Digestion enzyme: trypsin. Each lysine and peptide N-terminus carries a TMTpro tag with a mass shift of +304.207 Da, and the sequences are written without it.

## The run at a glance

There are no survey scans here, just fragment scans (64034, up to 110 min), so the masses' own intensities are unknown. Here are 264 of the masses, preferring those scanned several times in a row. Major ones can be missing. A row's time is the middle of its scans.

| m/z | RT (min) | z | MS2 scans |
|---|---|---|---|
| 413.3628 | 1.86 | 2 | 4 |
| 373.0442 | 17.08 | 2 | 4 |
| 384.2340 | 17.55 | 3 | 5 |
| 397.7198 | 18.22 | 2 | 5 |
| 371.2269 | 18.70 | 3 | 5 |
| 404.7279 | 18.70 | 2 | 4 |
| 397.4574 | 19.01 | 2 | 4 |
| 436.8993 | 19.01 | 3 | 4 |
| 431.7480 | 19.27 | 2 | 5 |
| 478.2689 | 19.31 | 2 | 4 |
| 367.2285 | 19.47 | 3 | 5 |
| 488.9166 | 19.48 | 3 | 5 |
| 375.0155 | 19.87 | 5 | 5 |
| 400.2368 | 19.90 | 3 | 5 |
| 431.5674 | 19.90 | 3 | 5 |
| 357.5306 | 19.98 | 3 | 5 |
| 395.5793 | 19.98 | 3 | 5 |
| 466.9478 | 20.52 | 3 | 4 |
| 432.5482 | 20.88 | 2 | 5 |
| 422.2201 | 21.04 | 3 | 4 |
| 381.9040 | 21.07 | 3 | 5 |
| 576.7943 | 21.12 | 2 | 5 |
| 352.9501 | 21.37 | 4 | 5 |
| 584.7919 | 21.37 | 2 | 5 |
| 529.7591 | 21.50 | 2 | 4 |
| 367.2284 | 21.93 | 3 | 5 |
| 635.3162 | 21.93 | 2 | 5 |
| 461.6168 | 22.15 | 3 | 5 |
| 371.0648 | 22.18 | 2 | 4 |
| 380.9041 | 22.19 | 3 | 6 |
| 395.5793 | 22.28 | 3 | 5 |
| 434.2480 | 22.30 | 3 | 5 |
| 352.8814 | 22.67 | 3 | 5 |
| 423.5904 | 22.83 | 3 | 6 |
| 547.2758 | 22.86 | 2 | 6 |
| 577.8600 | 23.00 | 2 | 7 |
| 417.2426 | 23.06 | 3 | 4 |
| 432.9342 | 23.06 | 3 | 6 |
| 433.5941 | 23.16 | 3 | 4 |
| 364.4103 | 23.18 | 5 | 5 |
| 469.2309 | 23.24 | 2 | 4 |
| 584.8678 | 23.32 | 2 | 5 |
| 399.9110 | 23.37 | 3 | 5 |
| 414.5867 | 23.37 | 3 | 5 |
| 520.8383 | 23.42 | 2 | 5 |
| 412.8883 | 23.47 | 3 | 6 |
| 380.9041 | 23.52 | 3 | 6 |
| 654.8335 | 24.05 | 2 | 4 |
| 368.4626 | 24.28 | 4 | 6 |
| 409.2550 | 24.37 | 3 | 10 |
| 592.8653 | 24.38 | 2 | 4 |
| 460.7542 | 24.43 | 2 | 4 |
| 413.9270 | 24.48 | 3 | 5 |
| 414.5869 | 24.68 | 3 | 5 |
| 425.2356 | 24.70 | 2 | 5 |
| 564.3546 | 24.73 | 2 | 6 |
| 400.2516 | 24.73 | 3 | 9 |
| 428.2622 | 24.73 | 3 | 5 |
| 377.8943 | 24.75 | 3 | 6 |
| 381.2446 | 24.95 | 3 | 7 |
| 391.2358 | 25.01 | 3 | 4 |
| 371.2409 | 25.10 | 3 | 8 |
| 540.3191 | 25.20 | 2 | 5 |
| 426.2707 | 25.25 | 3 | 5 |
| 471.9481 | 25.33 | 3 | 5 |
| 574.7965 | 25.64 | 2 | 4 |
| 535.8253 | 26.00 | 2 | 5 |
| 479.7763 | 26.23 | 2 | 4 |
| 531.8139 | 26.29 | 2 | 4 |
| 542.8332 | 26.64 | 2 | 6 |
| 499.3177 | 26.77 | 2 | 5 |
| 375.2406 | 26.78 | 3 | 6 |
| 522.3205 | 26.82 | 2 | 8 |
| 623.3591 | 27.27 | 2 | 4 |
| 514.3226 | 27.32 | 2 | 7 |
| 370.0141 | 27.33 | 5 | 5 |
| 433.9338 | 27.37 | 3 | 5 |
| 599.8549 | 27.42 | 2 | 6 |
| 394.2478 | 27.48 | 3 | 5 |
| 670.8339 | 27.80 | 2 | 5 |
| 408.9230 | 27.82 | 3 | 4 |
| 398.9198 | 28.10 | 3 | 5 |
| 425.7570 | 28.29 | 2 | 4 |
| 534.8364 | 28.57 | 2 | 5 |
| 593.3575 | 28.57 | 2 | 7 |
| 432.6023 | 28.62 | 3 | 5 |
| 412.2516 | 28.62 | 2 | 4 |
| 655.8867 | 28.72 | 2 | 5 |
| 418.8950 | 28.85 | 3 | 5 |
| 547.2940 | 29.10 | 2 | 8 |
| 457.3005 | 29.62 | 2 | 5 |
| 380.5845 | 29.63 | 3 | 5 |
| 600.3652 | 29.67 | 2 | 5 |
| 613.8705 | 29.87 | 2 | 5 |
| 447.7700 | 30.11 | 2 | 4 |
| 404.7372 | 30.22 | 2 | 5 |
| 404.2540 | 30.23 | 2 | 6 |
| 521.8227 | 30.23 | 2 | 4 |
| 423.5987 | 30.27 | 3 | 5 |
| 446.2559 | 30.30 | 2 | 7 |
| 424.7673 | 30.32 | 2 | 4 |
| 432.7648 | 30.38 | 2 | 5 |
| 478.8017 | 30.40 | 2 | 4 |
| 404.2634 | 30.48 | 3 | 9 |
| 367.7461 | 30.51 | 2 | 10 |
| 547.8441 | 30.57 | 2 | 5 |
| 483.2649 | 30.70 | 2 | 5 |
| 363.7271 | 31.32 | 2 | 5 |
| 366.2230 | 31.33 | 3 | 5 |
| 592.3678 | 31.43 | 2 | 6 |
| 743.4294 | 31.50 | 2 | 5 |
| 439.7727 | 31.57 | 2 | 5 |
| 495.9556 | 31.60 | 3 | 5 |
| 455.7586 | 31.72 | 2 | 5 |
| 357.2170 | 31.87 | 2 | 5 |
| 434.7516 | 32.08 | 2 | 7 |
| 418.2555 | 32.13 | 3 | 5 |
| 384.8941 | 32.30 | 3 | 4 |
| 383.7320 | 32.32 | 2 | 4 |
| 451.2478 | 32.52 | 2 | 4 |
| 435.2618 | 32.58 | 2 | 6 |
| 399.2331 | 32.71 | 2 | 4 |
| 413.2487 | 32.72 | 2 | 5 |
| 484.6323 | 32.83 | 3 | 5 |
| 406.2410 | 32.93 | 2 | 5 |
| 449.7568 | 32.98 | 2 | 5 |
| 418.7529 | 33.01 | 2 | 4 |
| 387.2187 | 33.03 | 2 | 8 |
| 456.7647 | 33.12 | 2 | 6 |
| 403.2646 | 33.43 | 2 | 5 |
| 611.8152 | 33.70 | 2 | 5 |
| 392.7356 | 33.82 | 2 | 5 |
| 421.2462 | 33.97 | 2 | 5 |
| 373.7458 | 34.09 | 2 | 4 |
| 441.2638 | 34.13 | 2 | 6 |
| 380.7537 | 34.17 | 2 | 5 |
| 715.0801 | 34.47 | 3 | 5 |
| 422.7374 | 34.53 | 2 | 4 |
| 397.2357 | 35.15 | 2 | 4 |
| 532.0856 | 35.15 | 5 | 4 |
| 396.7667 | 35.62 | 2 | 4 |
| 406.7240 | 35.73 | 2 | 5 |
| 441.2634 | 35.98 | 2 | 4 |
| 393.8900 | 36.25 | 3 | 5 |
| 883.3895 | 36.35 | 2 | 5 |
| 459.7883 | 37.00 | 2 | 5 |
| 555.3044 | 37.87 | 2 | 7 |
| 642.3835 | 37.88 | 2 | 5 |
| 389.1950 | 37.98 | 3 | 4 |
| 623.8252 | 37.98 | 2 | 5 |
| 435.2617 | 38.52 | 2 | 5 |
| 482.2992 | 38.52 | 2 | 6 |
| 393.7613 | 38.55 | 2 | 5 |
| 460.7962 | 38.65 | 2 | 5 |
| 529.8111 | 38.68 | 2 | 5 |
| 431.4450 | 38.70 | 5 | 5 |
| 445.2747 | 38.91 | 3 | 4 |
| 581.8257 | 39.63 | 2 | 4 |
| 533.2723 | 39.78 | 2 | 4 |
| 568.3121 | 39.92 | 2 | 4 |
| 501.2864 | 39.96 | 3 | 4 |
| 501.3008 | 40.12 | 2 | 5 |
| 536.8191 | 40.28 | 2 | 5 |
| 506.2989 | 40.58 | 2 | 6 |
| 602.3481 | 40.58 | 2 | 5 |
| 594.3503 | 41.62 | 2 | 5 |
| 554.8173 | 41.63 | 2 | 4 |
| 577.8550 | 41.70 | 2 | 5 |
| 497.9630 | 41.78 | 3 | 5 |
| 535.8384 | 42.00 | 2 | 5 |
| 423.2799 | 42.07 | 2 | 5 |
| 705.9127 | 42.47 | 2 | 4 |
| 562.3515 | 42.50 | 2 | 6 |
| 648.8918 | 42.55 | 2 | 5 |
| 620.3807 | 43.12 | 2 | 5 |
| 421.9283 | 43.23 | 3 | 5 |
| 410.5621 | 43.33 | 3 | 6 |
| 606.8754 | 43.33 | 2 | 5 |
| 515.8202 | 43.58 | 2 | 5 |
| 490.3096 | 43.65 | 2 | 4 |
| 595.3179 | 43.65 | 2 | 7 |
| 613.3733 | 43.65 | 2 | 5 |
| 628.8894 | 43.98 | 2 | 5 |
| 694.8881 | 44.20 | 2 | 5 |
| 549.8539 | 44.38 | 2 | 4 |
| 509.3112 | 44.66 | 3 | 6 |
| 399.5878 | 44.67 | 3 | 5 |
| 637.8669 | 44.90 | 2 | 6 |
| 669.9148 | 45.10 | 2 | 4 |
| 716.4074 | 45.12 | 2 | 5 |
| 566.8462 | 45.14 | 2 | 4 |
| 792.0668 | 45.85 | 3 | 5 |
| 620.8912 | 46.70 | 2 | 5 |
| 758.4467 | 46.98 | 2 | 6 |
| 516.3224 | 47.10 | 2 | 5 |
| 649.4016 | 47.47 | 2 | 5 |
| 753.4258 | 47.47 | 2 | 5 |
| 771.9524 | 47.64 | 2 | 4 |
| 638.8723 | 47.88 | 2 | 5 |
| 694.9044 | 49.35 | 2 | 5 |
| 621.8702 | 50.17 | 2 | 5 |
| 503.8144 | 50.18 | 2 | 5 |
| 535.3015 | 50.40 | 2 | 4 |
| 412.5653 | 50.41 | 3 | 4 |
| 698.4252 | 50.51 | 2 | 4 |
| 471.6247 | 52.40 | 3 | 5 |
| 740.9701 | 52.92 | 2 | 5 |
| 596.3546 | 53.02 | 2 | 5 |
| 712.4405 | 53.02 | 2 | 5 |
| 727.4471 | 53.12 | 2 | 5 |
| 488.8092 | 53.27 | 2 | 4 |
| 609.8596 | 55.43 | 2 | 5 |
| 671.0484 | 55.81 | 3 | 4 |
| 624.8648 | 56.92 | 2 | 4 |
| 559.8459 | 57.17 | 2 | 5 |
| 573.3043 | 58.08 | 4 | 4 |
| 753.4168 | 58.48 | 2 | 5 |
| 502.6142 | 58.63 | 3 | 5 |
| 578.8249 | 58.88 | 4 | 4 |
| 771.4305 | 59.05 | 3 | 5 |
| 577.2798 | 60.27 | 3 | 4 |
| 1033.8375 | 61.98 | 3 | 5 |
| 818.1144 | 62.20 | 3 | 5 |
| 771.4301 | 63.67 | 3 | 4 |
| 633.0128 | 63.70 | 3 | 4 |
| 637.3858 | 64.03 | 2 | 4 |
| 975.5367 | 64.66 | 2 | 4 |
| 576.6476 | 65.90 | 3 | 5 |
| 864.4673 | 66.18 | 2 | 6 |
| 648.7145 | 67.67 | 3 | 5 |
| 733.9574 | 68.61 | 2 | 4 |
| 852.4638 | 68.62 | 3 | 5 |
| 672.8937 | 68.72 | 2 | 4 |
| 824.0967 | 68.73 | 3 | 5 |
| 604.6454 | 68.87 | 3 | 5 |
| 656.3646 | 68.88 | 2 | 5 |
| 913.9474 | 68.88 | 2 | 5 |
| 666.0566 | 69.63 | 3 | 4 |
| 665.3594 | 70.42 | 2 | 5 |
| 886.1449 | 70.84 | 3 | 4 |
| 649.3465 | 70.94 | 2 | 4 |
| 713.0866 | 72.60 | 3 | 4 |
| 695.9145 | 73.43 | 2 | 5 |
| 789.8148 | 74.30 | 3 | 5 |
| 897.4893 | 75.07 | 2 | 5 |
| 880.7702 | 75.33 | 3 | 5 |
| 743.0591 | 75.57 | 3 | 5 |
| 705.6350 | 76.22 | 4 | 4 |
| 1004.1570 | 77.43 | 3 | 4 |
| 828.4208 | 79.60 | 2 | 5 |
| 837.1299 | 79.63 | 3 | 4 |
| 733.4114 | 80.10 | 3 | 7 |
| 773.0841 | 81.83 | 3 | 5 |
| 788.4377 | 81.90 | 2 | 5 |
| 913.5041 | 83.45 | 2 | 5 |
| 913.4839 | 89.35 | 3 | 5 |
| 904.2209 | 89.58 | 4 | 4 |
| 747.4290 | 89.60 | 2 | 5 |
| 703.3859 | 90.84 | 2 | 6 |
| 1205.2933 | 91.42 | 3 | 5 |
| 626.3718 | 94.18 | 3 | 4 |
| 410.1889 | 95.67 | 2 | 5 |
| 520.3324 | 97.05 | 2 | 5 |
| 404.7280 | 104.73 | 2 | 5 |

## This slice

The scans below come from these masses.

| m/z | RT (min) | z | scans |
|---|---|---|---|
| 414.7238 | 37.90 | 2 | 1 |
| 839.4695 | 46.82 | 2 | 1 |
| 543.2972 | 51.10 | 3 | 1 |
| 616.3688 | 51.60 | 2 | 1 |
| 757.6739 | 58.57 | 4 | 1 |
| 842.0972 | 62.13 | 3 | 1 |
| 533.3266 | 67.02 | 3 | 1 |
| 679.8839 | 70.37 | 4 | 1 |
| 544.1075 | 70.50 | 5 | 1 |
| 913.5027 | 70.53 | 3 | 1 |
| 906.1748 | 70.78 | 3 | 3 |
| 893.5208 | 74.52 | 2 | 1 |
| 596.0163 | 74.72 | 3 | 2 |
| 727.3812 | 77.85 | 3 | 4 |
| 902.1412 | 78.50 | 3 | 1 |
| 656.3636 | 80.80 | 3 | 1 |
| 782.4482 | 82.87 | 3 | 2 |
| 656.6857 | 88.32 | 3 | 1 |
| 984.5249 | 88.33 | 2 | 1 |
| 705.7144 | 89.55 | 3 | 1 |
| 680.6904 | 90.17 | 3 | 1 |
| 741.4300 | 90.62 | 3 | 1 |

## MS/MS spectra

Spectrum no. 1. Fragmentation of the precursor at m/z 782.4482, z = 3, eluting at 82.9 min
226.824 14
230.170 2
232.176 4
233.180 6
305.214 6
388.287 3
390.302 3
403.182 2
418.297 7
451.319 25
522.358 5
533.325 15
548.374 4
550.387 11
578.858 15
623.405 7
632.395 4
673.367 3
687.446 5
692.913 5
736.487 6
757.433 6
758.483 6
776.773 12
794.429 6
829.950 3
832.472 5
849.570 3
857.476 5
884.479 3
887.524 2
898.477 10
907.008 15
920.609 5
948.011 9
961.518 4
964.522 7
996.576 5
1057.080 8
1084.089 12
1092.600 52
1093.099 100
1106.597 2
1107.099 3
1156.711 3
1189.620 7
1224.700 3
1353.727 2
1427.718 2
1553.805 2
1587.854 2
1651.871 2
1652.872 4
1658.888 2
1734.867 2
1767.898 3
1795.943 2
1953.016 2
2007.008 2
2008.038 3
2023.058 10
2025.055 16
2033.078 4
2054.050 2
Suggested sequence: IDVAEELDRLEAHVK
Confidence in the match: 99%
Next best: none
Assigned peaks:
226.824 14 none
230.170 2 none
232.176 4 none
233.180 6 none
305.214 6 intact tag
388.287 3 none
390.302 3 a1
403.182 2 none
418.297 7 b1
451.319 25 y1
522.358 5 none
533.325 15 b2
548.374 4 none
550.387 11 y2
578.858 15 y7^2
623.405 7 none
632.395 4 b3
673.367 3 b9^2
687.446 5 y3
692.913 5 y9^2
736.487 6 none
757.433 6 y10^2
758.483 6 y4
776.773 12 parent-17^3
794.429 6 b11^2
829.950 3 b12^2
832.472 5 b5
849.570 3 none
857.476 5 y12^2
884.479 3 none
887.524 2 y5
898.477 10 b13^2
907.008 15 y13^2
920.609 5 none
948.011 9 b14^2
961.518 4 b6
964.522 7 y14^2
996.576 5 none
1057.080 8 none
1084.089 12 none
1092.600 52 none
1093.099 100 none
1106.597 2 none
1107.099 3 none
1156.711 3 y7
1189.620 7 b8
1224.700 3 none
1353.727 2 none
1427.718 2 none
1553.805 2 none
1587.854 2 b11
1651.871 2 none
1652.872 4 none
1658.888 2 b12
1734.867 2 none
1767.898 3 none
1795.943 2 b13
1953.016 2 none
2007.008 2 none
2008.038 3 none
2023.058 10 none
2025.055 16 none
2033.078 4 none
2054.050 2 none

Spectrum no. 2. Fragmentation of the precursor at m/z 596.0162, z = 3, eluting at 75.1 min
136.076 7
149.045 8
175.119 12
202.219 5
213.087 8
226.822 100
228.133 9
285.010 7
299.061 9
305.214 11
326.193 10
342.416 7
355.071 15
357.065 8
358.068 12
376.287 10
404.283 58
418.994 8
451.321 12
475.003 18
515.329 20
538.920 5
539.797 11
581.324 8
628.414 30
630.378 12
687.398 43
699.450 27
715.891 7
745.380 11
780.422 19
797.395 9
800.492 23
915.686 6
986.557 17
Suggested sequence: VPEGIGETAIVQIR
Confidence in the match: 99%
Next best: none
Assigned peaks:
136.076 7 none
149.045 8 none
175.119 12 y1
202.219 5 none
213.087 8 none
226.822 100 none
228.133 9 internal-VQ
285.010 7 none
299.061 9 none
305.214 11 intact tag
326.193 10 none
342.416 7 none
355.071 15 none
357.065 8 none
358.068 12 none
376.287 10 a1
404.283 58 b1
418.994 8 none
451.321 12 none
475.003 18 none
515.329 20 y4
538.920 5 none
539.797 11 none
581.324 8 none
628.414 30 y5
630.378 12 b3
687.398 43 b4
699.450 27 y6
715.891 7 none
745.380 11 none
780.422 19 none
797.395 9 none
800.492 23 none
915.686 6 none
986.557 17 none

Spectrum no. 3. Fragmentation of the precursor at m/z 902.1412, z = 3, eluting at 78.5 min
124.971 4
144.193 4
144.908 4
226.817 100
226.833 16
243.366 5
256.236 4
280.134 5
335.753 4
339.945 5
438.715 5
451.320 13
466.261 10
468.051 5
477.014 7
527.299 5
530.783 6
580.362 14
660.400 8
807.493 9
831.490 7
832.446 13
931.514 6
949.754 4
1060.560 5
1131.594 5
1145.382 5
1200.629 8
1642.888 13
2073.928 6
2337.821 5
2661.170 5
Suggested sequence: NIQGDVEASLFSGQM[+15.9949]NIEK
Confidence in the match: 90%
Next best: none
Assigned peaks:
124.971 4 none
144.193 4 none
144.908 4 none
226.817 100 none
226.833 16 none
243.366 5 none
256.236 4 none
280.134 5 none
335.753 4 none
339.945 5 none
438.715 5 none
451.320 13 y1
466.261 10 none
468.051 5 none
477.014 7 none
527.299 5 none
530.783 6 none
580.362 14 y2
660.400 8 b3
807.493 9 y4
831.490 7 none
832.446 13 b5
931.514 6 b6
949.754 4 none
1060.560 5 b7
1131.594 5 b8
1145.382 5 none
1200.629 8 none
1642.888 13 none
2073.928 6 none
2337.821 5 none
2661.170 5 none

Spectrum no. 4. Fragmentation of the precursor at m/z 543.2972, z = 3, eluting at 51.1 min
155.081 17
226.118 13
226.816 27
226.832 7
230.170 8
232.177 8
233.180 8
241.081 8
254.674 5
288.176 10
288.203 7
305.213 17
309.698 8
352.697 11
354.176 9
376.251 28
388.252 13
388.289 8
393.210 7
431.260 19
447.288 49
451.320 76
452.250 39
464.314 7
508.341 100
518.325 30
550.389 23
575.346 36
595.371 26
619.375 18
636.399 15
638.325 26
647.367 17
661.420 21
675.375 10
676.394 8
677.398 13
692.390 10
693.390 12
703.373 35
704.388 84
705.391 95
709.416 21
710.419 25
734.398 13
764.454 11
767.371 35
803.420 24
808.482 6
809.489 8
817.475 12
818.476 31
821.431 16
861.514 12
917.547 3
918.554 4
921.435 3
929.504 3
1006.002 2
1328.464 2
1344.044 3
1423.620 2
Suggested sequence: M[+15.9949]WEPGAQGK
Confidence in the match: 99%
Next best: none
Assigned peaks:
155.081 17 none
226.118 13 internal-PGA
226.816 27 none
226.832 7 none
230.170 8 none
232.177 8 none
233.180 8 none
241.081 8 none
254.674 5 y2^2
288.176 10 none
288.203 7 none
305.213 17 intact tag
309.698 8 none
352.697 11 none
354.176 9 internal-PGAQ
376.251 28 none
388.252 13 none
388.289 8 none
393.210 7 none
431.260 19 y6^2
447.288 49 none
451.320 76 y1
452.250 39 b1
464.314 7 none
508.341 100 y2
518.325 30 none
550.389 23 none
575.346 36 none
595.371 26 none
619.375 18 y3-17
636.399 15 y3
638.325 26 b2
647.367 17 none
661.420 21 none
675.375 10 none
676.394 8 none
677.398 13 none
692.390 10 none
693.390 12 none
703.373 35 b3-64
704.388 84 none
705.391 95 none
709.416 21 none
710.419 25 none
734.398 13 none
764.454 11 y5
767.371 35 b3
803.420 24 none
808.482 6 none
809.489 8 none
817.475 12 none
818.476 31 none
821.431 16 none
861.514 12 y6
917.547 3 none
918.554 4 none
921.435 3 b5
929.504 3 none
1006.002 2 none
1328.464 2 none
1344.044 3 none
1423.620 2 none

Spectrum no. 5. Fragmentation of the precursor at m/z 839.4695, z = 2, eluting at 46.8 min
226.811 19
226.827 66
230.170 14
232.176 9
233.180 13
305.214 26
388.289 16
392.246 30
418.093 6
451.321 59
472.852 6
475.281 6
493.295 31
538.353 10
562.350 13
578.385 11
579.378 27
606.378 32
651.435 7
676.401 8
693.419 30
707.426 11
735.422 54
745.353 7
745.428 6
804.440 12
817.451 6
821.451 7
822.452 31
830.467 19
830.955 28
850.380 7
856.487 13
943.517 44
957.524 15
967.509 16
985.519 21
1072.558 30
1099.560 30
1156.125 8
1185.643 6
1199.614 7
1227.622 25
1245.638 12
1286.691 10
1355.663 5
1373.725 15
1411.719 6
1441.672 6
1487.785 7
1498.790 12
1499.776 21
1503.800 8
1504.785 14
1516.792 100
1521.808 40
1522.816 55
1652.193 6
Suggested sequence: STIESYNQK
Confidence in the match: 99%
Next best: none
Assigned peaks:
226.811 19 none
226.827 66 none
230.170 14 none
232.176 9 none
233.180 13 none
305.214 26 intact tag
388.289 16 none
392.246 30 b1
418.093 6 none
451.321 59 y1
472.852 6 none
475.281 6 b2-18
493.295 31 b2
538.353 10 none
562.350 13 y2-17
578.385 11 a3
579.378 27 y2
606.378 32 b3
651.435 7 none
676.401 8 y3-17
693.419 30 y3
707.426 11 a4
735.422 54 b4
745.353 7 none
745.428 6 none
804.440 12 b5-18
817.451 6 none
821.451 7 none
822.452 31 b5
830.467 19 parent-18^2
830.955 28 parent-17^2
850.380 7 none
856.487 13 y4
943.517 44 y5
957.524 15 a6
967.509 16 b6-18
985.519 21 b6
1072.558 30 y6
1099.560 30 b7
1156.125 8 none
1185.643 6 y7
1199.614 7 none
1227.622 25 b8
1245.638 12 none
1286.691 10 y8
1355.663 5 none
1373.725 15 none
1411.719 6 none
1441.672 6 none
1487.785 7 none
1498.790 12 none
1499.776 21 none
1503.800 8 none
1504.785 14 none
1516.792 100 none
1521.808 40 none
1522.816 55 none
1652.193 6 none

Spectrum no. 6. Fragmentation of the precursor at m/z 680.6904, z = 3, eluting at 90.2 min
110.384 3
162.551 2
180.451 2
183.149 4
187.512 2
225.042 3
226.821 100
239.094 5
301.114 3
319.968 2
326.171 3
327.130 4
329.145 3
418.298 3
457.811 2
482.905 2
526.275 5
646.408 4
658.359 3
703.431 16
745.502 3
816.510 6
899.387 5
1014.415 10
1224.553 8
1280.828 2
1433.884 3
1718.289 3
Suggested sequence: LLN[+0.9840]GIPIDEEDFFGR
Confidence in the match: 98%
Next best: none
Assigned peaks:
110.384 3 none
162.551 2 none
180.451 2 none
183.149 4 none
187.512 2 none
225.042 3 none
226.821 100 none
239.094 5 none
301.114 3 none
319.968 2 none
326.171 3 internal-PID
327.130 4 none
329.145 3 none
418.298 3 b1
457.811 2 none
482.905 2 none
526.275 5 y4
646.408 4 b3
658.359 3 none
703.431 16 b4
745.502 3 none
816.510 6 b5
899.387 5 y7
1014.415 10 y8
1224.553 8 y10
1280.828 2 none
1433.884 3 none
1718.289 3 none

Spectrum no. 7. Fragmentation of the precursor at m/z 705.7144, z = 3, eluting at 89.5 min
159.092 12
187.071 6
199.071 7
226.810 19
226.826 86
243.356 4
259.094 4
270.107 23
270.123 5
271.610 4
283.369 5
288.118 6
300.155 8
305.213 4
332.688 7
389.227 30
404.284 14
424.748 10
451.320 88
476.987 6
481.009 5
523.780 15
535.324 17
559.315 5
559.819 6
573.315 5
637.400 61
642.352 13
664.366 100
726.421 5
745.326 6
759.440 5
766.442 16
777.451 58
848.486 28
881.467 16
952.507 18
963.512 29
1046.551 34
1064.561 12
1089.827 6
Suggested sequence: VMEIADTVADEWK
Confidence in the match: 99%
Next best: none
Assigned peaks:
159.092 12 imm(W)
187.071 6 internal-AD
199.071 7 none
226.810 19 none
226.826 86 none
243.356 4 none
259.094 4 none
270.107 23 internal-ADT-18
270.123 5 none
271.610 4 none
283.369 5 none
288.118 6 internal-ADT
300.155 8 internal-IAD
305.213 4 intact tag
332.688 7 none
389.227 30 none
404.284 14 b1
424.748 10 none
451.320 88 y1
476.987 6 none
481.009 5 none
523.780 15 none
535.324 17 b2
559.315 5 none
559.819 6 none
573.315 5 none
637.400 61 y2
642.352 13 none
664.366 100 b3
726.421 5 none
745.326 6 none
759.440 5 b4-18
766.442 16 y3
777.451 58 b4
848.486 28 b5
881.467 16 y4
952.507 18 y5
963.512 29 b6
1046.551 34 b7-18
1064.561 12 b7
1089.827 6 none

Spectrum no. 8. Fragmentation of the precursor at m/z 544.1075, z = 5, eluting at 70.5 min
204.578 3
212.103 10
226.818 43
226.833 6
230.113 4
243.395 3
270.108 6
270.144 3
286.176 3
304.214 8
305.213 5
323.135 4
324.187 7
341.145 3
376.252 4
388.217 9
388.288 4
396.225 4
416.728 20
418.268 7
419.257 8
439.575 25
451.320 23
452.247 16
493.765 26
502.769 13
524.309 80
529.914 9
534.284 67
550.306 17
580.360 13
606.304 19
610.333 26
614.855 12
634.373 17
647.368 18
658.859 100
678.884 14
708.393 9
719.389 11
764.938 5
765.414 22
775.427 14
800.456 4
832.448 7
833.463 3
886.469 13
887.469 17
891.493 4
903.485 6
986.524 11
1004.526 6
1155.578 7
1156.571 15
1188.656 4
Suggested sequence: NDLQGATLAIVPGDPDRVEK
Confidence in the match: 99%
Next best: none
Assigned peaks:
204.578 3 none
212.103 10 internal-GAT-18
226.818 43 none
226.833 6 none
230.113 4 internal-GAT
243.395 3 none
270.108 6 internal-PGD
270.144 3 none
286.176 3 internal-ATL
304.214 8 none
305.213 5 intact tag
323.135 4 none
324.187 7 none
341.145 3 none
376.252 4 none
388.217 9 y7^3
388.288 4 none
396.225 4 none
416.728 20 none
418.268 7 y4^2
419.257 8 b1
439.575 25 y9^3
451.320 23 y1
452.247 16 none
493.765 26 none
502.769 13 none
524.309 80 y6^2
529.914 9 none
534.284 67 b2
550.306 17 none
580.360 13 y2
606.304 19 none
610.333 26 y8^2
614.855 12 none
634.373 17 none
647.368 18 b3
658.859 100 y9^2
678.884 14 none
708.393 9 y10^2
719.389 11 none
764.938 5 y11^2
765.414 22 none
775.427 14 b4
800.456 4 y12^2
832.448 7 b5
833.463 3 none
886.469 13 none
887.469 17 none
891.493 4 none
903.485 6 b6
986.524 11 b7-18
1004.526 6 b7
1155.578 7 none
1156.571 15 none
1188.656 4 b9

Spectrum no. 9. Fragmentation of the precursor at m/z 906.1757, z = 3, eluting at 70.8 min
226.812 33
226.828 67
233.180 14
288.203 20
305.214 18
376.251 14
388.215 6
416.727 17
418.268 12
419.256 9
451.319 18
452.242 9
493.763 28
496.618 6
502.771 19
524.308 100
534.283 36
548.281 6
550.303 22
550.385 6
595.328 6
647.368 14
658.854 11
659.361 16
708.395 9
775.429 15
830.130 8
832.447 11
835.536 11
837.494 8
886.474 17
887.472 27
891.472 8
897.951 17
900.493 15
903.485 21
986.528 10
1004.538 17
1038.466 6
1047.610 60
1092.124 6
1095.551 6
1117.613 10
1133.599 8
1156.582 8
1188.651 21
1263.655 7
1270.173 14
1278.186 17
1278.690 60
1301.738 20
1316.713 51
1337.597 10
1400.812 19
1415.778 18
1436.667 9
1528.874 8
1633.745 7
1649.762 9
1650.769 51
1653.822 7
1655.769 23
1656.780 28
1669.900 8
The same neutral mass as scan 8, in a different charge state and at about the same time. Shared peaks include that scan's b6, b7, b9, y1, y4^2, y6^2, y9^2 and y10^2.
Suggested sequence: NDLQGATLAIVPGDPDRVEK
Confidence in the match: 98%
Next best: none
Assigned peaks:
226.812 33 none
226.828 67 none
233.180 14 none
288.203 20 none
305.214 18 intact tag
376.251 14 none
388.215 6 none
416.727 17 none
418.268 12 y4^2
419.256 9 b1
451.319 18 y1
452.242 9 none
493.763 28 none
496.618 6 none
502.771 19 none
524.308 100 y6^2
534.283 36 b2
548.281 6 none
550.303 22 none
550.385 6 none
595.328 6 none
647.368 14 b3
658.854 11 y9^2
659.361 16 y9^2 M+1
708.395 9 y10^2
775.429 15 b4
830.130 8 none
832.447 11 b5
835.536 11 y4
837.494 8 none
886.474 17 none
887.472 27 none
891.472 8 none
897.951 17 none
900.493 15 parent-17^3
903.485 21 b6
986.528 10 b7-18
1004.538 17 b7
1038.466 6 none
1047.610 60 y6
1092.124 6 y18^2
1095.551 6 none
1117.613 10 b8
1133.599 8 b19^2
1156.582 8 none
1188.651 21 b9
1263.655 7 none
1270.173 14 none
1278.186 17 none
1278.690 60 none
1301.738 20 b10
1316.713 51 y9
1337.597 10 none
1400.812 19 b11
1415.778 18 y10
1436.667 9 none
1528.874 8 y11
1633.745 7 none
1649.762 9 none
1650.769 51 none
1653.822 7 none
1655.769 23 none
1656.780 28 none
1669.900 8 b14

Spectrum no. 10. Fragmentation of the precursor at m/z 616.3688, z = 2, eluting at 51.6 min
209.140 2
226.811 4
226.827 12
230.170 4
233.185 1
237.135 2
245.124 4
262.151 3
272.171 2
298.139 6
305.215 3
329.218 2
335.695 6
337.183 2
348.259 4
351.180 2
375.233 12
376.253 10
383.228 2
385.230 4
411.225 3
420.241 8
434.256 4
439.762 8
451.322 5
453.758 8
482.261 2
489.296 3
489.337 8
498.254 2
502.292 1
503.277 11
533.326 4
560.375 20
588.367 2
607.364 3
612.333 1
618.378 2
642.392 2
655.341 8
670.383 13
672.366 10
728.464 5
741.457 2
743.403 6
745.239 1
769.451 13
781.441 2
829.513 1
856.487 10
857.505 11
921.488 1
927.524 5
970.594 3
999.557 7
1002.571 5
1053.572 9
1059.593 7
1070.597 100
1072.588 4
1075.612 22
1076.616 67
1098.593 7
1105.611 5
Suggested sequence: ALAPAEISR
Confidence in the match: 99%
Next best: none
Assigned peaks:
209.140 2 none
226.811 4 none
226.827 12 none
230.170 4 none
233.185 1 none
237.135 2 none
245.124 4 y2-17
262.151 3 y2
272.171 2 none
298.139 6 internal-PAE
305.215 3 intact tag
329.218 2 none
335.695 6 none
337.183 2 none
348.259 4 a1
351.180 2 none
375.233 12 y3
376.253 10 b1
383.228 2 none
385.230 4 none
411.225 3 internal-PAEI
420.241 8 y8-17^2
434.256 4 none
439.762 8 none
451.322 5 none
453.758 8 none
482.261 2 none
489.296 3 none
489.337 8 b2
498.254 2 internal-PAEIS
502.292 1 none
503.277 11 none
533.326 4 none
560.375 20 b3
588.367 2 none
607.364 3 parent-18^2
612.333 1 none
618.378 2 none
642.392 2 none
655.341 8 y6-17
670.383 13 none
672.366 10 y6
728.464 5 b5
741.457 2 none
743.403 6 y7
745.239 1 none
769.451 13 none
781.441 2 none
829.513 1 a6
856.487 10 y8
857.505 11 b6
921.488 1 none
927.524 5 none
970.594 3 b7
999.557 7 none
1002.571 5 none
1053.572 9 none
1059.593 7 none
1070.597 100 none
1072.588 4 none
1075.612 22 none
1076.616 67 none
1098.593 7 none
1105.611 5 none

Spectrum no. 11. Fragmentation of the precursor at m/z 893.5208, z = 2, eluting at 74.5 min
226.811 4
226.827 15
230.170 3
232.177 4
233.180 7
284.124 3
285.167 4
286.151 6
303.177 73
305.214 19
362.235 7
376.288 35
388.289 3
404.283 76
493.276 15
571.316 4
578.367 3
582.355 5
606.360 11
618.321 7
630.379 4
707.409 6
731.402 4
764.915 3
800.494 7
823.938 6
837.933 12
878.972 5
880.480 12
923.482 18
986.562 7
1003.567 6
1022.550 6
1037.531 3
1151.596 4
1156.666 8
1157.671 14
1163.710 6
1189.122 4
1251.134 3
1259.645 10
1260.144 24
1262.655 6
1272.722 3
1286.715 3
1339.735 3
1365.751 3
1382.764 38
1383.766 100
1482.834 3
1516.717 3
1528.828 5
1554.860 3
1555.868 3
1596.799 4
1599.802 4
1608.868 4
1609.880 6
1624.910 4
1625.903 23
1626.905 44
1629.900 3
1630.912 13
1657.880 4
Suggested sequence: VPEGIGETAIVQIR
Confidence in the match: 75%
Next best: VPEGIGETAIVIQR (prob. 15%)
The peaks leave doubt about the order of one residue pair.
Assigned peaks, assuming the first:
226.811 4 none
226.827 15 none
230.170 3 none
232.177 4 none
233.180 7 none
284.124 3 internal-PEG
285.167 4 none
286.151 6 none
303.177 73 none
305.214 19 intact tag
362.235 7 none
376.288 35 a1
388.289 3 none
404.283 76 b1
493.276 15 none
571.316 4 none
578.367 3 none
582.355 5 none
606.360 11 none
618.321 7 none
630.379 4 b3
707.409 6 none
731.402 4 none
764.915 3 none
800.494 7 b5
823.938 6 none
837.933 12 none
878.972 5 none
880.480 12 none
923.482 18 none
986.562 7 none
1003.567 6 none
1022.550 6 none
1037.531 3 none
1151.596 4 none
1156.666 8 y11
1157.671 14 none
1163.710 6 none
1189.122 4 none
1251.134 3 none
1259.645 10 none
1260.144 24 none
1262.655 6 none
1272.722 3 none
1286.715 3 none
1339.735 3 none
1365.751 3 y13-17
1382.764 38 y13
1383.766 100 none
1482.834 3 none
1516.717 3 none
1528.828 5 none
1554.860 3 none
1555.868 3 none
1596.799 4 none
1599.802 4 none
1608.868 4 none
1609.880 6 none
1624.910 4 none
1625.903 23 none
1626.905 44 none
1629.900 3 none
1630.912 13 none
1657.880 4 none
Likely also present: GMLTTDVESYDKLSLDQR (3+), giving y2 = 303.177, b2 = 493.276, b3 = 606.360, y5 = 618.321, b4 = 707.409, y6 = 731.402, b6 = 923.482, b7 = 1022.550, b8 = 1151.596, y7 = 1163.710, b11 = 1516.717, y10 = 1528.828, y11 = 1657.880

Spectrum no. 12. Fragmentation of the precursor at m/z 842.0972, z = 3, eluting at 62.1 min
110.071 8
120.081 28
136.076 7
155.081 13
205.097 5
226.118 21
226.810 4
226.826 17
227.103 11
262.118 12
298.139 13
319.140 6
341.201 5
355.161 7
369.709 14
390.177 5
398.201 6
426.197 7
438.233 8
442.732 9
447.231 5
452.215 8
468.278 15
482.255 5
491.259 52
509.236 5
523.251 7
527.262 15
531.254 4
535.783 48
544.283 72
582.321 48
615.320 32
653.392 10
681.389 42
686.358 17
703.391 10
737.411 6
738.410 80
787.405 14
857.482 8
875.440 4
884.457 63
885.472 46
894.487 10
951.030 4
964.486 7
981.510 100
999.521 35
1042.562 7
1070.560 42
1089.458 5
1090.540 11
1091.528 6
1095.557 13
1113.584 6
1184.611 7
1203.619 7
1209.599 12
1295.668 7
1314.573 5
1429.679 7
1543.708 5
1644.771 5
Suggested sequence: IYQ[+0.9840]STTNAHINTGDGVGMAIR
Confidence in the match: 35%
Next best: IYQSTTN[+0.9840]AHINTGDGVGMAIR (prob. 5%); other (prob. 60%)
The fragments leave the site open.
Assigned peaks, assuming the first:
110.071 8 imm(H)
120.081 28 none
136.076 7 imm(Y)
155.081 13 none
205.097 5 none
226.118 21 none
226.810 4 none
226.826 17 none
227.103 11 none
262.118 12 none
298.139 13 none
319.140 6 none
341.201 5 none
355.161 7 none
369.709 14 none
390.177 5 none
398.201 6 none
426.197 7 none
438.233 8 none
442.732 9 none
447.231 5 none
452.215 8 none
468.278 15 none
482.255 5 none
491.259 52 none
509.236 5 none
523.251 7 none
527.262 15 none
531.254 4 none
535.783 48 none
544.283 72 none
582.321 48 none
615.320 32 none
653.392 10 none
681.389 42 none
686.358 17 y7-17
703.391 10 y7
737.411 6 none
738.410 80 none
787.405 14 none
857.482 8 none
875.440 4 y9
884.457 63 none
885.472 46 none
894.487 10 none
951.030 4 none
964.486 7 none
981.510 100 b6-18
999.521 35 b6
1042.562 7 none
1070.560 42 none
1089.458 5 none
1090.540 11 y11
1091.528 6 none
1095.557 13 b7-18
1113.584 6 b7
1184.611 7 b8
1203.619 7 y12
1209.599 12 none
1295.668 7 none
1314.573 5 none
1429.679 7 none
1543.708 5 none
1644.771 5 none

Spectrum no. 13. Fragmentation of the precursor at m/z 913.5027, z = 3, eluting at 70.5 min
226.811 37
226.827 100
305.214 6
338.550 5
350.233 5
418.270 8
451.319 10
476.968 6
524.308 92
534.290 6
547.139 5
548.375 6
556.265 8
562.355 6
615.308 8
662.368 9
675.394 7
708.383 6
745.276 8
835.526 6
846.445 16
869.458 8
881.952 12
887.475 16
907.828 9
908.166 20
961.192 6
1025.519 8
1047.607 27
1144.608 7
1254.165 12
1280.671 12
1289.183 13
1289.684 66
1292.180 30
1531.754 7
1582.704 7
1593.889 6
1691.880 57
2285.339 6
Suggested sequence: NDLQGATLAIVPGDPDRVEK plus a sodium ion in place of a proton (+21.982 Da), site not determined
Confidence in the match: 40%
Next best: other (prob. 60%)
Assigned peaks:
226.811 37 none
226.827 100 none
305.214 6 intact tag
338.550 5 none
350.233 5 none
418.270 8 y4^2
451.319 10 y1
476.968 6 none
524.308 92 y6^2
534.290 6 none
547.139 5 none
548.375 6 none
556.265 8 b2
562.355 6 y2-18
615.308 8 none
662.368 9 none
675.394 7 none
708.383 6 y10^2
745.276 8 none
835.526 6 y4
846.445 16 none
869.458 8 none
881.952 12 none
887.475 16 none
907.828 9 parent-17^3
908.166 20 parent-17^3 M+1
961.192 6 none
1025.519 8 none
1047.607 27 y6
1144.608 7 b19^2
1254.165 12 none
1280.671 12 none
1289.183 13 none
1289.684 66 none
1292.180 30 none
1531.754 7 none
1582.704 7 none
1593.889 6 none
1691.880 57 b14
2285.339 6 none

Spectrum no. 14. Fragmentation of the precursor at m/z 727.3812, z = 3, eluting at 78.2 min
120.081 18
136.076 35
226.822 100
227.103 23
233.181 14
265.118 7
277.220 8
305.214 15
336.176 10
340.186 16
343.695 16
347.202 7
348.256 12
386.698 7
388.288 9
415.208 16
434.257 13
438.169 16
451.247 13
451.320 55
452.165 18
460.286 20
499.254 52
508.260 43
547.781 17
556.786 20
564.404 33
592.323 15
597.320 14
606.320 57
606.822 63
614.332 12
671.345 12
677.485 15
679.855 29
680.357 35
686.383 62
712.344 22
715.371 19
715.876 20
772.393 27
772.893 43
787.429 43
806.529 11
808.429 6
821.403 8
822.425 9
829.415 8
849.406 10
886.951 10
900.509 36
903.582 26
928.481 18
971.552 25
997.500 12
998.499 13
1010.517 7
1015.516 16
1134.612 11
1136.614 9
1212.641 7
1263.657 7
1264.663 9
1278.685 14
Suggested sequence: not identified
Seems to contain ions of: NHDTGVSPVFAGGVEYAITPEIATR (4+), giving y3 = 347.202, y4 = 460.286, b3 = 671.345, y6 = 686.383, b4 = 772.393, y7 = 787.429, b5 = 829.415, y8 = 900.509, b6 = 928.481, y9 = 971.552, b7 = 1015.516, y10 = 1134.612, y11 = 1263.657

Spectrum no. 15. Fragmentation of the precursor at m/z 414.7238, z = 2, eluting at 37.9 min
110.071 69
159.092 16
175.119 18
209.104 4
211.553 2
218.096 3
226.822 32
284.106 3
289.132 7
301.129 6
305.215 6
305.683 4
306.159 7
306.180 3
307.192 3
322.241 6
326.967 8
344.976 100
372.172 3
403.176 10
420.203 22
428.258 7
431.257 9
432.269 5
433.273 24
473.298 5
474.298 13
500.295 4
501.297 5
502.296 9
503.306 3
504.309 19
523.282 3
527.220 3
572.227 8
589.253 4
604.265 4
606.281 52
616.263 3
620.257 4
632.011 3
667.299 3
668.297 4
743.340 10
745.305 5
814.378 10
Suggested sequence: not identified

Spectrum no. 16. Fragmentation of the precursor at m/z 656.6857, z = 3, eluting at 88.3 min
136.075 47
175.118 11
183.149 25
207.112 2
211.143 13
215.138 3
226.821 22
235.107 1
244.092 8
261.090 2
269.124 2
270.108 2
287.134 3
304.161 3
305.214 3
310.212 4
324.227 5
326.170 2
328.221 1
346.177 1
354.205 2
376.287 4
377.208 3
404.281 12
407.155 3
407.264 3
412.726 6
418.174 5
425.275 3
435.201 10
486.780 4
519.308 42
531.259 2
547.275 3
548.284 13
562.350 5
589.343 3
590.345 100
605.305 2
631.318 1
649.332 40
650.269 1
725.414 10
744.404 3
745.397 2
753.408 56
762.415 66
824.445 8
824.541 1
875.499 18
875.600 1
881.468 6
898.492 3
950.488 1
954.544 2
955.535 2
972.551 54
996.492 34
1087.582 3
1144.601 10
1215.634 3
Suggested sequence: VDAYAGDPILTLMER
Confidence in the match: 99%
Next best: none
Assigned peaks:
136.075 47 imm(Y)
175.118 11 y1
183.149 25 internal-PI-28
207.112 2 internal-AY-28
211.143 13 internal-PI
215.138 3 internal-LT
226.821 22 none
235.107 1 internal-AY
244.092 8 internal-AGD
261.090 2 internal-ME
269.124 2 none
270.108 2 internal-GDP
287.134 3 y2-17
304.161 3 y2
305.214 3 intact tag
310.212 4 internal-ILT-18
324.227 5 internal-PIL
326.170 2 internal-DPI
328.221 1 internal-ILT
346.177 1 internal-TLM
354.205 2 none
376.287 4 a1
377.208 3 none
404.281 12 b1
407.155 3 internal-YAGD
407.264 3 none
412.726 6 none
418.174 5 y3-17
425.275 3 internal-PILT
435.201 10 y3
486.780 4 y8^2
519.308 42 b2
531.259 2 y4-17
547.275 3 none
548.284 13 y4
562.350 5 a3
589.343 3 none
590.345 100 b3
605.305 2 none
631.318 1 y5-18
649.332 40 y5
650.269 1 none
725.414 10 a4
744.404 3 y6-18
745.397 2 none
753.408 56 b4
762.415 66 y6
824.445 8 b5
824.541 1 none
875.499 18 y7
875.600 1 none
881.468 6 b6
898.492 3 none
950.488 1 none
954.544 2 y8-18
955.535 2 none
972.551 54 y8
996.492 34 b7
1087.582 3 y9
1144.601 10 y10
1215.634 3 y11

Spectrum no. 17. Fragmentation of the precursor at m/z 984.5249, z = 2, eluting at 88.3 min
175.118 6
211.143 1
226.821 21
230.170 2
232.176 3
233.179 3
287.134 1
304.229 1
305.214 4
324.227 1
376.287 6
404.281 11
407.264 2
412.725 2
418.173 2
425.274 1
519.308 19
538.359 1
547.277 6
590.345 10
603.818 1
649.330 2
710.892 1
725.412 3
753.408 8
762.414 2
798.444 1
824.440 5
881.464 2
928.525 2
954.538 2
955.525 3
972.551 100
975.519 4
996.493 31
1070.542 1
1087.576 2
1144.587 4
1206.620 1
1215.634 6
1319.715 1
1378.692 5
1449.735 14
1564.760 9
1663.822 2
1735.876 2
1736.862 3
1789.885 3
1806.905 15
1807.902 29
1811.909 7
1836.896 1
Same neutral mass as scan 16, at another charge and at about the same time. Recurring here: scan 16's b7, y1, y5, y6, y8, y9, y10 and y11.
Suggested sequence: VDAYAGDPILTLMER
Confidence in the match: 99%
Next best: none
Assigned peaks:
175.118 6 y1
211.143 1 internal-PI
226.821 21 none
230.170 2 none
232.176 3 none
233.179 3 none
287.134 1 y2-17
304.229 1 none
305.214 4 intact tag
324.227 1 internal-PIL
376.287 6 a1
404.281 11 b1
407.264 2 none
412.725 2 none
418.173 2 y3-17
425.274 1 internal-PILT
519.308 19 b2
538.359 1 internal-PILTL
547.277 6 none
590.345 10 b3
603.818 1 none
649.330 2 y5
710.892 1 none
725.412 3 a4
753.408 8 b4
762.414 2 y6
798.444 1 none
824.440 5 b5
881.464 2 b6
928.525 2 none
954.538 2 y8-18
955.525 3 y8-17
972.551 100 y8
975.519 4 parent-18^2
996.493 31 b7
1070.542 1 y9-17
1087.576 2 y9
1144.587 4 y10
1206.620 1 b9
1215.634 6 y11
1319.715 1 b10
1378.692 5 y12
1449.735 14 y13
1564.760 9 y14
1663.822 2 none
1735.876 2 none
1736.862 3 none
1789.885 3 none
1806.905 15 none
1807.902 29 none
1811.909 7 none
1836.896 1 none

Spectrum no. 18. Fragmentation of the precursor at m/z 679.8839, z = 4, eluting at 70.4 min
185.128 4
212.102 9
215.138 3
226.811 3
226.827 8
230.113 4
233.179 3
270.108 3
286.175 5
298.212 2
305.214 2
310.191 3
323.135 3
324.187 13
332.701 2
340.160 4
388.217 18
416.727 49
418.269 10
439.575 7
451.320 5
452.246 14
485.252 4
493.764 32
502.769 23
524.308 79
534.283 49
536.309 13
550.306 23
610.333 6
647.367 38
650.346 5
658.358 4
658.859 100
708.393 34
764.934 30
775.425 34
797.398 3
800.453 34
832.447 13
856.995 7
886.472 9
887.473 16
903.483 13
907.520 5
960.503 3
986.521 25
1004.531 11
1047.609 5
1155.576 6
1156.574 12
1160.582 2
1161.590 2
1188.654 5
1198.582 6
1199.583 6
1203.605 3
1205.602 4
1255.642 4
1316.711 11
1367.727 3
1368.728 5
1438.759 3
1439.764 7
The same neutral mass as scan 9, at another charge and at about the same time. Recurring here: that scan's b9, y1, y4^2, y6, y6^2, y9, y9^2 and y10^2.
Suggested sequence: NDLQGATLAIVPGDPDRVEK
Confidence in the match: 99%
Next best: none
Assigned peaks:
185.128 4 internal-LA
212.102 9 internal-GAT-18
215.138 3 internal-TL
226.811 3 none
226.827 8 none
230.113 4 internal-GAT
233.179 3 none
270.108 3 internal-PGD
286.175 5 internal-ATL
298.212 2 internal-LAI
305.214 2 intact tag
310.191 3 none
323.135 3 none
324.187 13 none
332.701 2 none
340.160 4 none
388.217 18 y7^3
416.727 49 none
418.269 10 y4^2
439.575 7 y9^3
451.320 5 y1
452.246 14 none
485.252 4 none
493.764 32 none
502.769 23 none
524.308 79 y6^2
534.283 49 b2
536.309 13 none
550.306 23 none
610.333 6 y8^2
647.367 38 b3
650.346 5 y9-17^2
658.358 4 none
658.859 100 y9^2
708.393 34 y10^2
764.934 30 y11^2
775.425 34 b4
797.398 3 none
800.453 34 y12^2
832.447 13 b5
856.995 7 y13^2
886.472 9 none
887.473 16 none
903.483 13 b6
907.520 5 y14^2
960.503 3 none
986.521 25 b7-18
1004.531 11 b7
1047.609 5 y6
1155.576 6 none
1156.574 12 none
1160.582 2 none
1161.590 2 none
1188.654 5 b9
1198.582 6 none
1199.583 6 none
1203.605 3 none
1205.602 4 none
1255.642 4 none
1316.711 11 y9
1367.727 3 none
1368.728 5 none
1438.759 3 none
1439.764 7 none

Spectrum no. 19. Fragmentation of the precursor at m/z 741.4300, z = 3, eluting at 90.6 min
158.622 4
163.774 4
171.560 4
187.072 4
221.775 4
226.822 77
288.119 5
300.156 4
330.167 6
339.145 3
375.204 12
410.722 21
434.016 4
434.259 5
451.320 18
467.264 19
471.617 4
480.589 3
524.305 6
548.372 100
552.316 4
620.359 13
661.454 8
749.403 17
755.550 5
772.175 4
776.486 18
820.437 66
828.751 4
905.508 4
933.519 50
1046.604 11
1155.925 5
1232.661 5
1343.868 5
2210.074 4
Suggested sequence: ESVEAILGETLDLPK
Confidence in the match: 99%
Next best: none
Assigned peaks:
158.622 4 none
163.774 4 none
171.560 4 none
187.072 4 internal-GE
221.775 4 none
226.822 77 none
288.119 5 internal-GET
300.156 4 internal-VEA
330.167 6 internal-TLD
339.145 3 none
375.204 12 none
410.722 21 none
434.016 4 none
434.259 5 b1
451.320 18 y1
467.264 19 none
471.617 4 none
480.589 3 none
524.305 6 none
548.372 100 y2
552.316 4 none
620.359 13 b3
661.454 8 y3
749.403 17 b4
755.550 5 none
772.175 4 none
776.486 18 y4
820.437 66 b5
828.751 4 none
905.508 4 none
933.519 50 b6
1046.604 11 b7
1155.925 5 none
1232.661 5 b9
1343.868 5 none
2210.074 4 none

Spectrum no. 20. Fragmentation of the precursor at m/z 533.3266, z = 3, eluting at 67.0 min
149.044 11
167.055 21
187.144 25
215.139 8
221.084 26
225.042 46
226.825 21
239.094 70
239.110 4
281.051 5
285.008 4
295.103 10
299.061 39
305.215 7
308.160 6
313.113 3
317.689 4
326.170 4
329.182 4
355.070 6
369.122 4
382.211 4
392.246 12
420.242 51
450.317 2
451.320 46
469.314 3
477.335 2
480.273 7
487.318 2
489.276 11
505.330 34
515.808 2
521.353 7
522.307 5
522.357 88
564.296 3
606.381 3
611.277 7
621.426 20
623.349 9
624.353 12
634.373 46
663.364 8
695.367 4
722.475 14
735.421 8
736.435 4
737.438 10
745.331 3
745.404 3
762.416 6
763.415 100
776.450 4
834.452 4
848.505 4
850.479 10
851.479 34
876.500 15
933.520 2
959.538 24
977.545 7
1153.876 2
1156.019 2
Suggested sequence: SLEEITVAK
Confidence in the match: 99%
Next best: none
Assigned peaks:
149.044 11 none
167.055 21 none
187.144 25 internal-IT-28
215.139 8 internal-IT
221.084 26 none
225.042 46 none
226.825 21 none
239.094 70 none
239.110 4 none
281.051 5 none
285.008 4 none
295.103 10 none
299.061 39 none
305.215 7 intact tag
308.160 6 none
313.113 3 none
317.689 4 none
326.170 4 none
329.182 4 none
355.070 6 none
369.122 4 none
382.211 4 none
392.246 12 b1
420.242 51 none
450.317 2 none
451.320 46 y1
469.314 3 none
477.335 2 a2
480.273 7 none
487.318 2 b2-18
489.276 11 none
505.330 34 b2
515.808 2 none
521.353 7 none
522.307 5 none
522.357 88 y2
564.296 3 none
606.381 3 a3
611.277 7 none
621.426 20 y3
623.349 9 none
624.353 12 none
634.373 46 b3
663.364 8 none
695.367 4 none
722.475 14 y4
735.421 8 a4
736.435 4 none
737.438 10 none
745.331 3 none
745.404 3 b4-18
762.416 6 none
763.415 100 b4
776.450 4 none
834.452 4 none
848.505 4 a5
850.479 10 none
851.479 34 none
876.500 15 b5
933.520 2 none
959.538 24 b6-18
977.545 7 b6
1153.876 2 none
1156.019 2 none

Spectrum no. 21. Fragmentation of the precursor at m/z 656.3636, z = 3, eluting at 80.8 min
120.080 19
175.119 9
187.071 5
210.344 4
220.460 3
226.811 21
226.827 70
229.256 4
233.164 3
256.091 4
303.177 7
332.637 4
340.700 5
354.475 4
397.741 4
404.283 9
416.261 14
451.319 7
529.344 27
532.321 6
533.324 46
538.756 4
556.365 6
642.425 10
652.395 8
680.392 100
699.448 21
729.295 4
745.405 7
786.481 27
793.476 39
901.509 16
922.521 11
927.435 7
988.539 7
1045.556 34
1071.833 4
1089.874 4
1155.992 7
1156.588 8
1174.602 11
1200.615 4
Suggested sequence: VEFIEGSDSGILLQR
Confidence in the match: 99%
Next best: none
Assigned peaks:
120.080 19 imm(F)
175.119 9 y1
187.071 5 internal-EG
210.344 4 none
220.460 3 none
226.811 21 none
226.827 70 none
229.256 4 none
233.164 3 none
256.091 4 none
303.177 7 y2
332.637 4 none
340.700 5 none
354.475 4 none
397.741 4 none
404.283 9 b1
416.261 14 y3
451.319 7 none
529.344 27 y4
532.321 6 none
533.324 46 b2
538.756 4 none
556.365 6 none
642.425 10 y5
652.395 8 a3
680.392 100 b3
699.448 21 y6
729.295 4 none
745.405 7 none
786.481 27 y7
793.476 39 b4
901.509 16 y8
922.521 11 b5
927.435 7 none
988.539 7 y9
1045.556 34 y10
1071.833 4 none
1089.874 4 none
1155.992 7 none
1156.588 8 y11-18
1174.602 11 y11
1200.615 4 none

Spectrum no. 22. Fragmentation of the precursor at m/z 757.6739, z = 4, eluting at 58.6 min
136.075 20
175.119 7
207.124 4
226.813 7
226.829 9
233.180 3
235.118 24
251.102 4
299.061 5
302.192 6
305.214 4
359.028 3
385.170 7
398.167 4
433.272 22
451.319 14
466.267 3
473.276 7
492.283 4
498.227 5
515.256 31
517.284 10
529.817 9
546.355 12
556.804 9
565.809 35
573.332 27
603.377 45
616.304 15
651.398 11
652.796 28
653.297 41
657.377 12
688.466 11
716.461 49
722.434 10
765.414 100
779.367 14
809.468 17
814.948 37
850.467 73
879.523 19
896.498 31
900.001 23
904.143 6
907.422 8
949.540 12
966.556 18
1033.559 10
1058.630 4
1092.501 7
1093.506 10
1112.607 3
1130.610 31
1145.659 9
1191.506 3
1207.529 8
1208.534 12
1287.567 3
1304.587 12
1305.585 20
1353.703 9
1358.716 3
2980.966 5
Suggested sequence: RLENQLSPATDVAVVPHSSAAKE
Confidence in the match: 99%
Next best: none
Assigned peaks:
136.075 20 none
175.119 7 none
207.124 4 internal-PH-28
226.813 7 none
226.829 9 none
233.180 3 none
235.118 24 internal-PH
251.102 4 none
299.061 5 none
302.192 6 none
305.214 4 intact tag
359.028 3 none
385.170 7 internal-PATD
398.167 4 none
433.272 22 none
451.319 14 none
466.267 3 none
473.276 7 b5^2
492.283 4 none
498.227 5 none
515.256 31 none
517.284 10 y7^2
529.817 9 b6^2
546.355 12 none
556.804 9 y8-18^2
565.809 35 y8^2
573.332 27 b7^2
603.377 45 none
616.304 15 none
651.398 11 y3
652.796 28 none
653.297 41 none
657.377 12 b9^2
688.466 11 none
716.461 49 none
722.434 10 y4
765.414 100 b11^2
779.367 14 none
809.468 17 y5
814.948 37 b12^2
850.467 73 b13^2
879.523 19 none
896.498 31 y6
900.001 23 b14^2
904.143 6 none
907.422 8 none
949.540 12 b15^2
966.556 18 none
1033.559 10 y7
1058.630 4 b6
1092.501 7 none
1093.506 10 none
1112.607 3 y8-18
1130.610 31 y8
1145.659 9 b7
1191.506 3 none
1207.529 8 none
1208.534 12 none
1287.567 3 none
1304.587 12 none
1305.585 20 none
1353.703 9 none
1358.716 3 none
2980.966 5 none

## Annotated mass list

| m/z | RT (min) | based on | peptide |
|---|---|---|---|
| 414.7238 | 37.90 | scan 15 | unknown |
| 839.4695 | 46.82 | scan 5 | STIESYNQK |
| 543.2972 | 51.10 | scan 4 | M[+15.9949]WEPGAQGK |
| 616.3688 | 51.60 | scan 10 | ALAPAEISR |
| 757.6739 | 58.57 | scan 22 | RLENQLSPATDVAVVPHSSAAKE |
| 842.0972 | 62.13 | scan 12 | IYQ[+0.9840]STTNAHINTGDGVGMAIR (only a guess) |
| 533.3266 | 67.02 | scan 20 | SLEEITVAK |
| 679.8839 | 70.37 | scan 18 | NDLQGATLAIVPGDPDRVEK |
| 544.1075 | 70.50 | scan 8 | NDLQGATLAIVPGDPDRVEK |
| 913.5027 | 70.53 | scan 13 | NDLQGATLAIVPGDPDRVEK plus a sodium ion in place of a proton (+21.982 Da), site not determined (only a guess) |
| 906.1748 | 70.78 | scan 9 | NDLQGATLAIVPGDPDRVEK |
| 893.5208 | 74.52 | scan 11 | VPEGIGETAIVQIR (uncertain) |
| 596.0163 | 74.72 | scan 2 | VPEGIGETAIVQIR |
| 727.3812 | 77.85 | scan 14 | unknown |
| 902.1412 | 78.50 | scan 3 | NIQGDVEASLFSGQM[+15.9949]NIEK |
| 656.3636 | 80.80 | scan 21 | VEFIEGSDSGILLQR |
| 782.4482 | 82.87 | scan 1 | IDVAEELDRLEAHVK |
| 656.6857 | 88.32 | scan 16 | VDAYAGDPILTLMER |
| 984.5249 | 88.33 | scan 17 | VDAYAGDPILTLMER |
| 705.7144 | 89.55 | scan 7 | VMEIADTVADEWK |
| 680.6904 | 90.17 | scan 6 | LLN[+0.9840]GIPIDEEDFFGR |
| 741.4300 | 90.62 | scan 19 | ESVEAILGETLDLPK |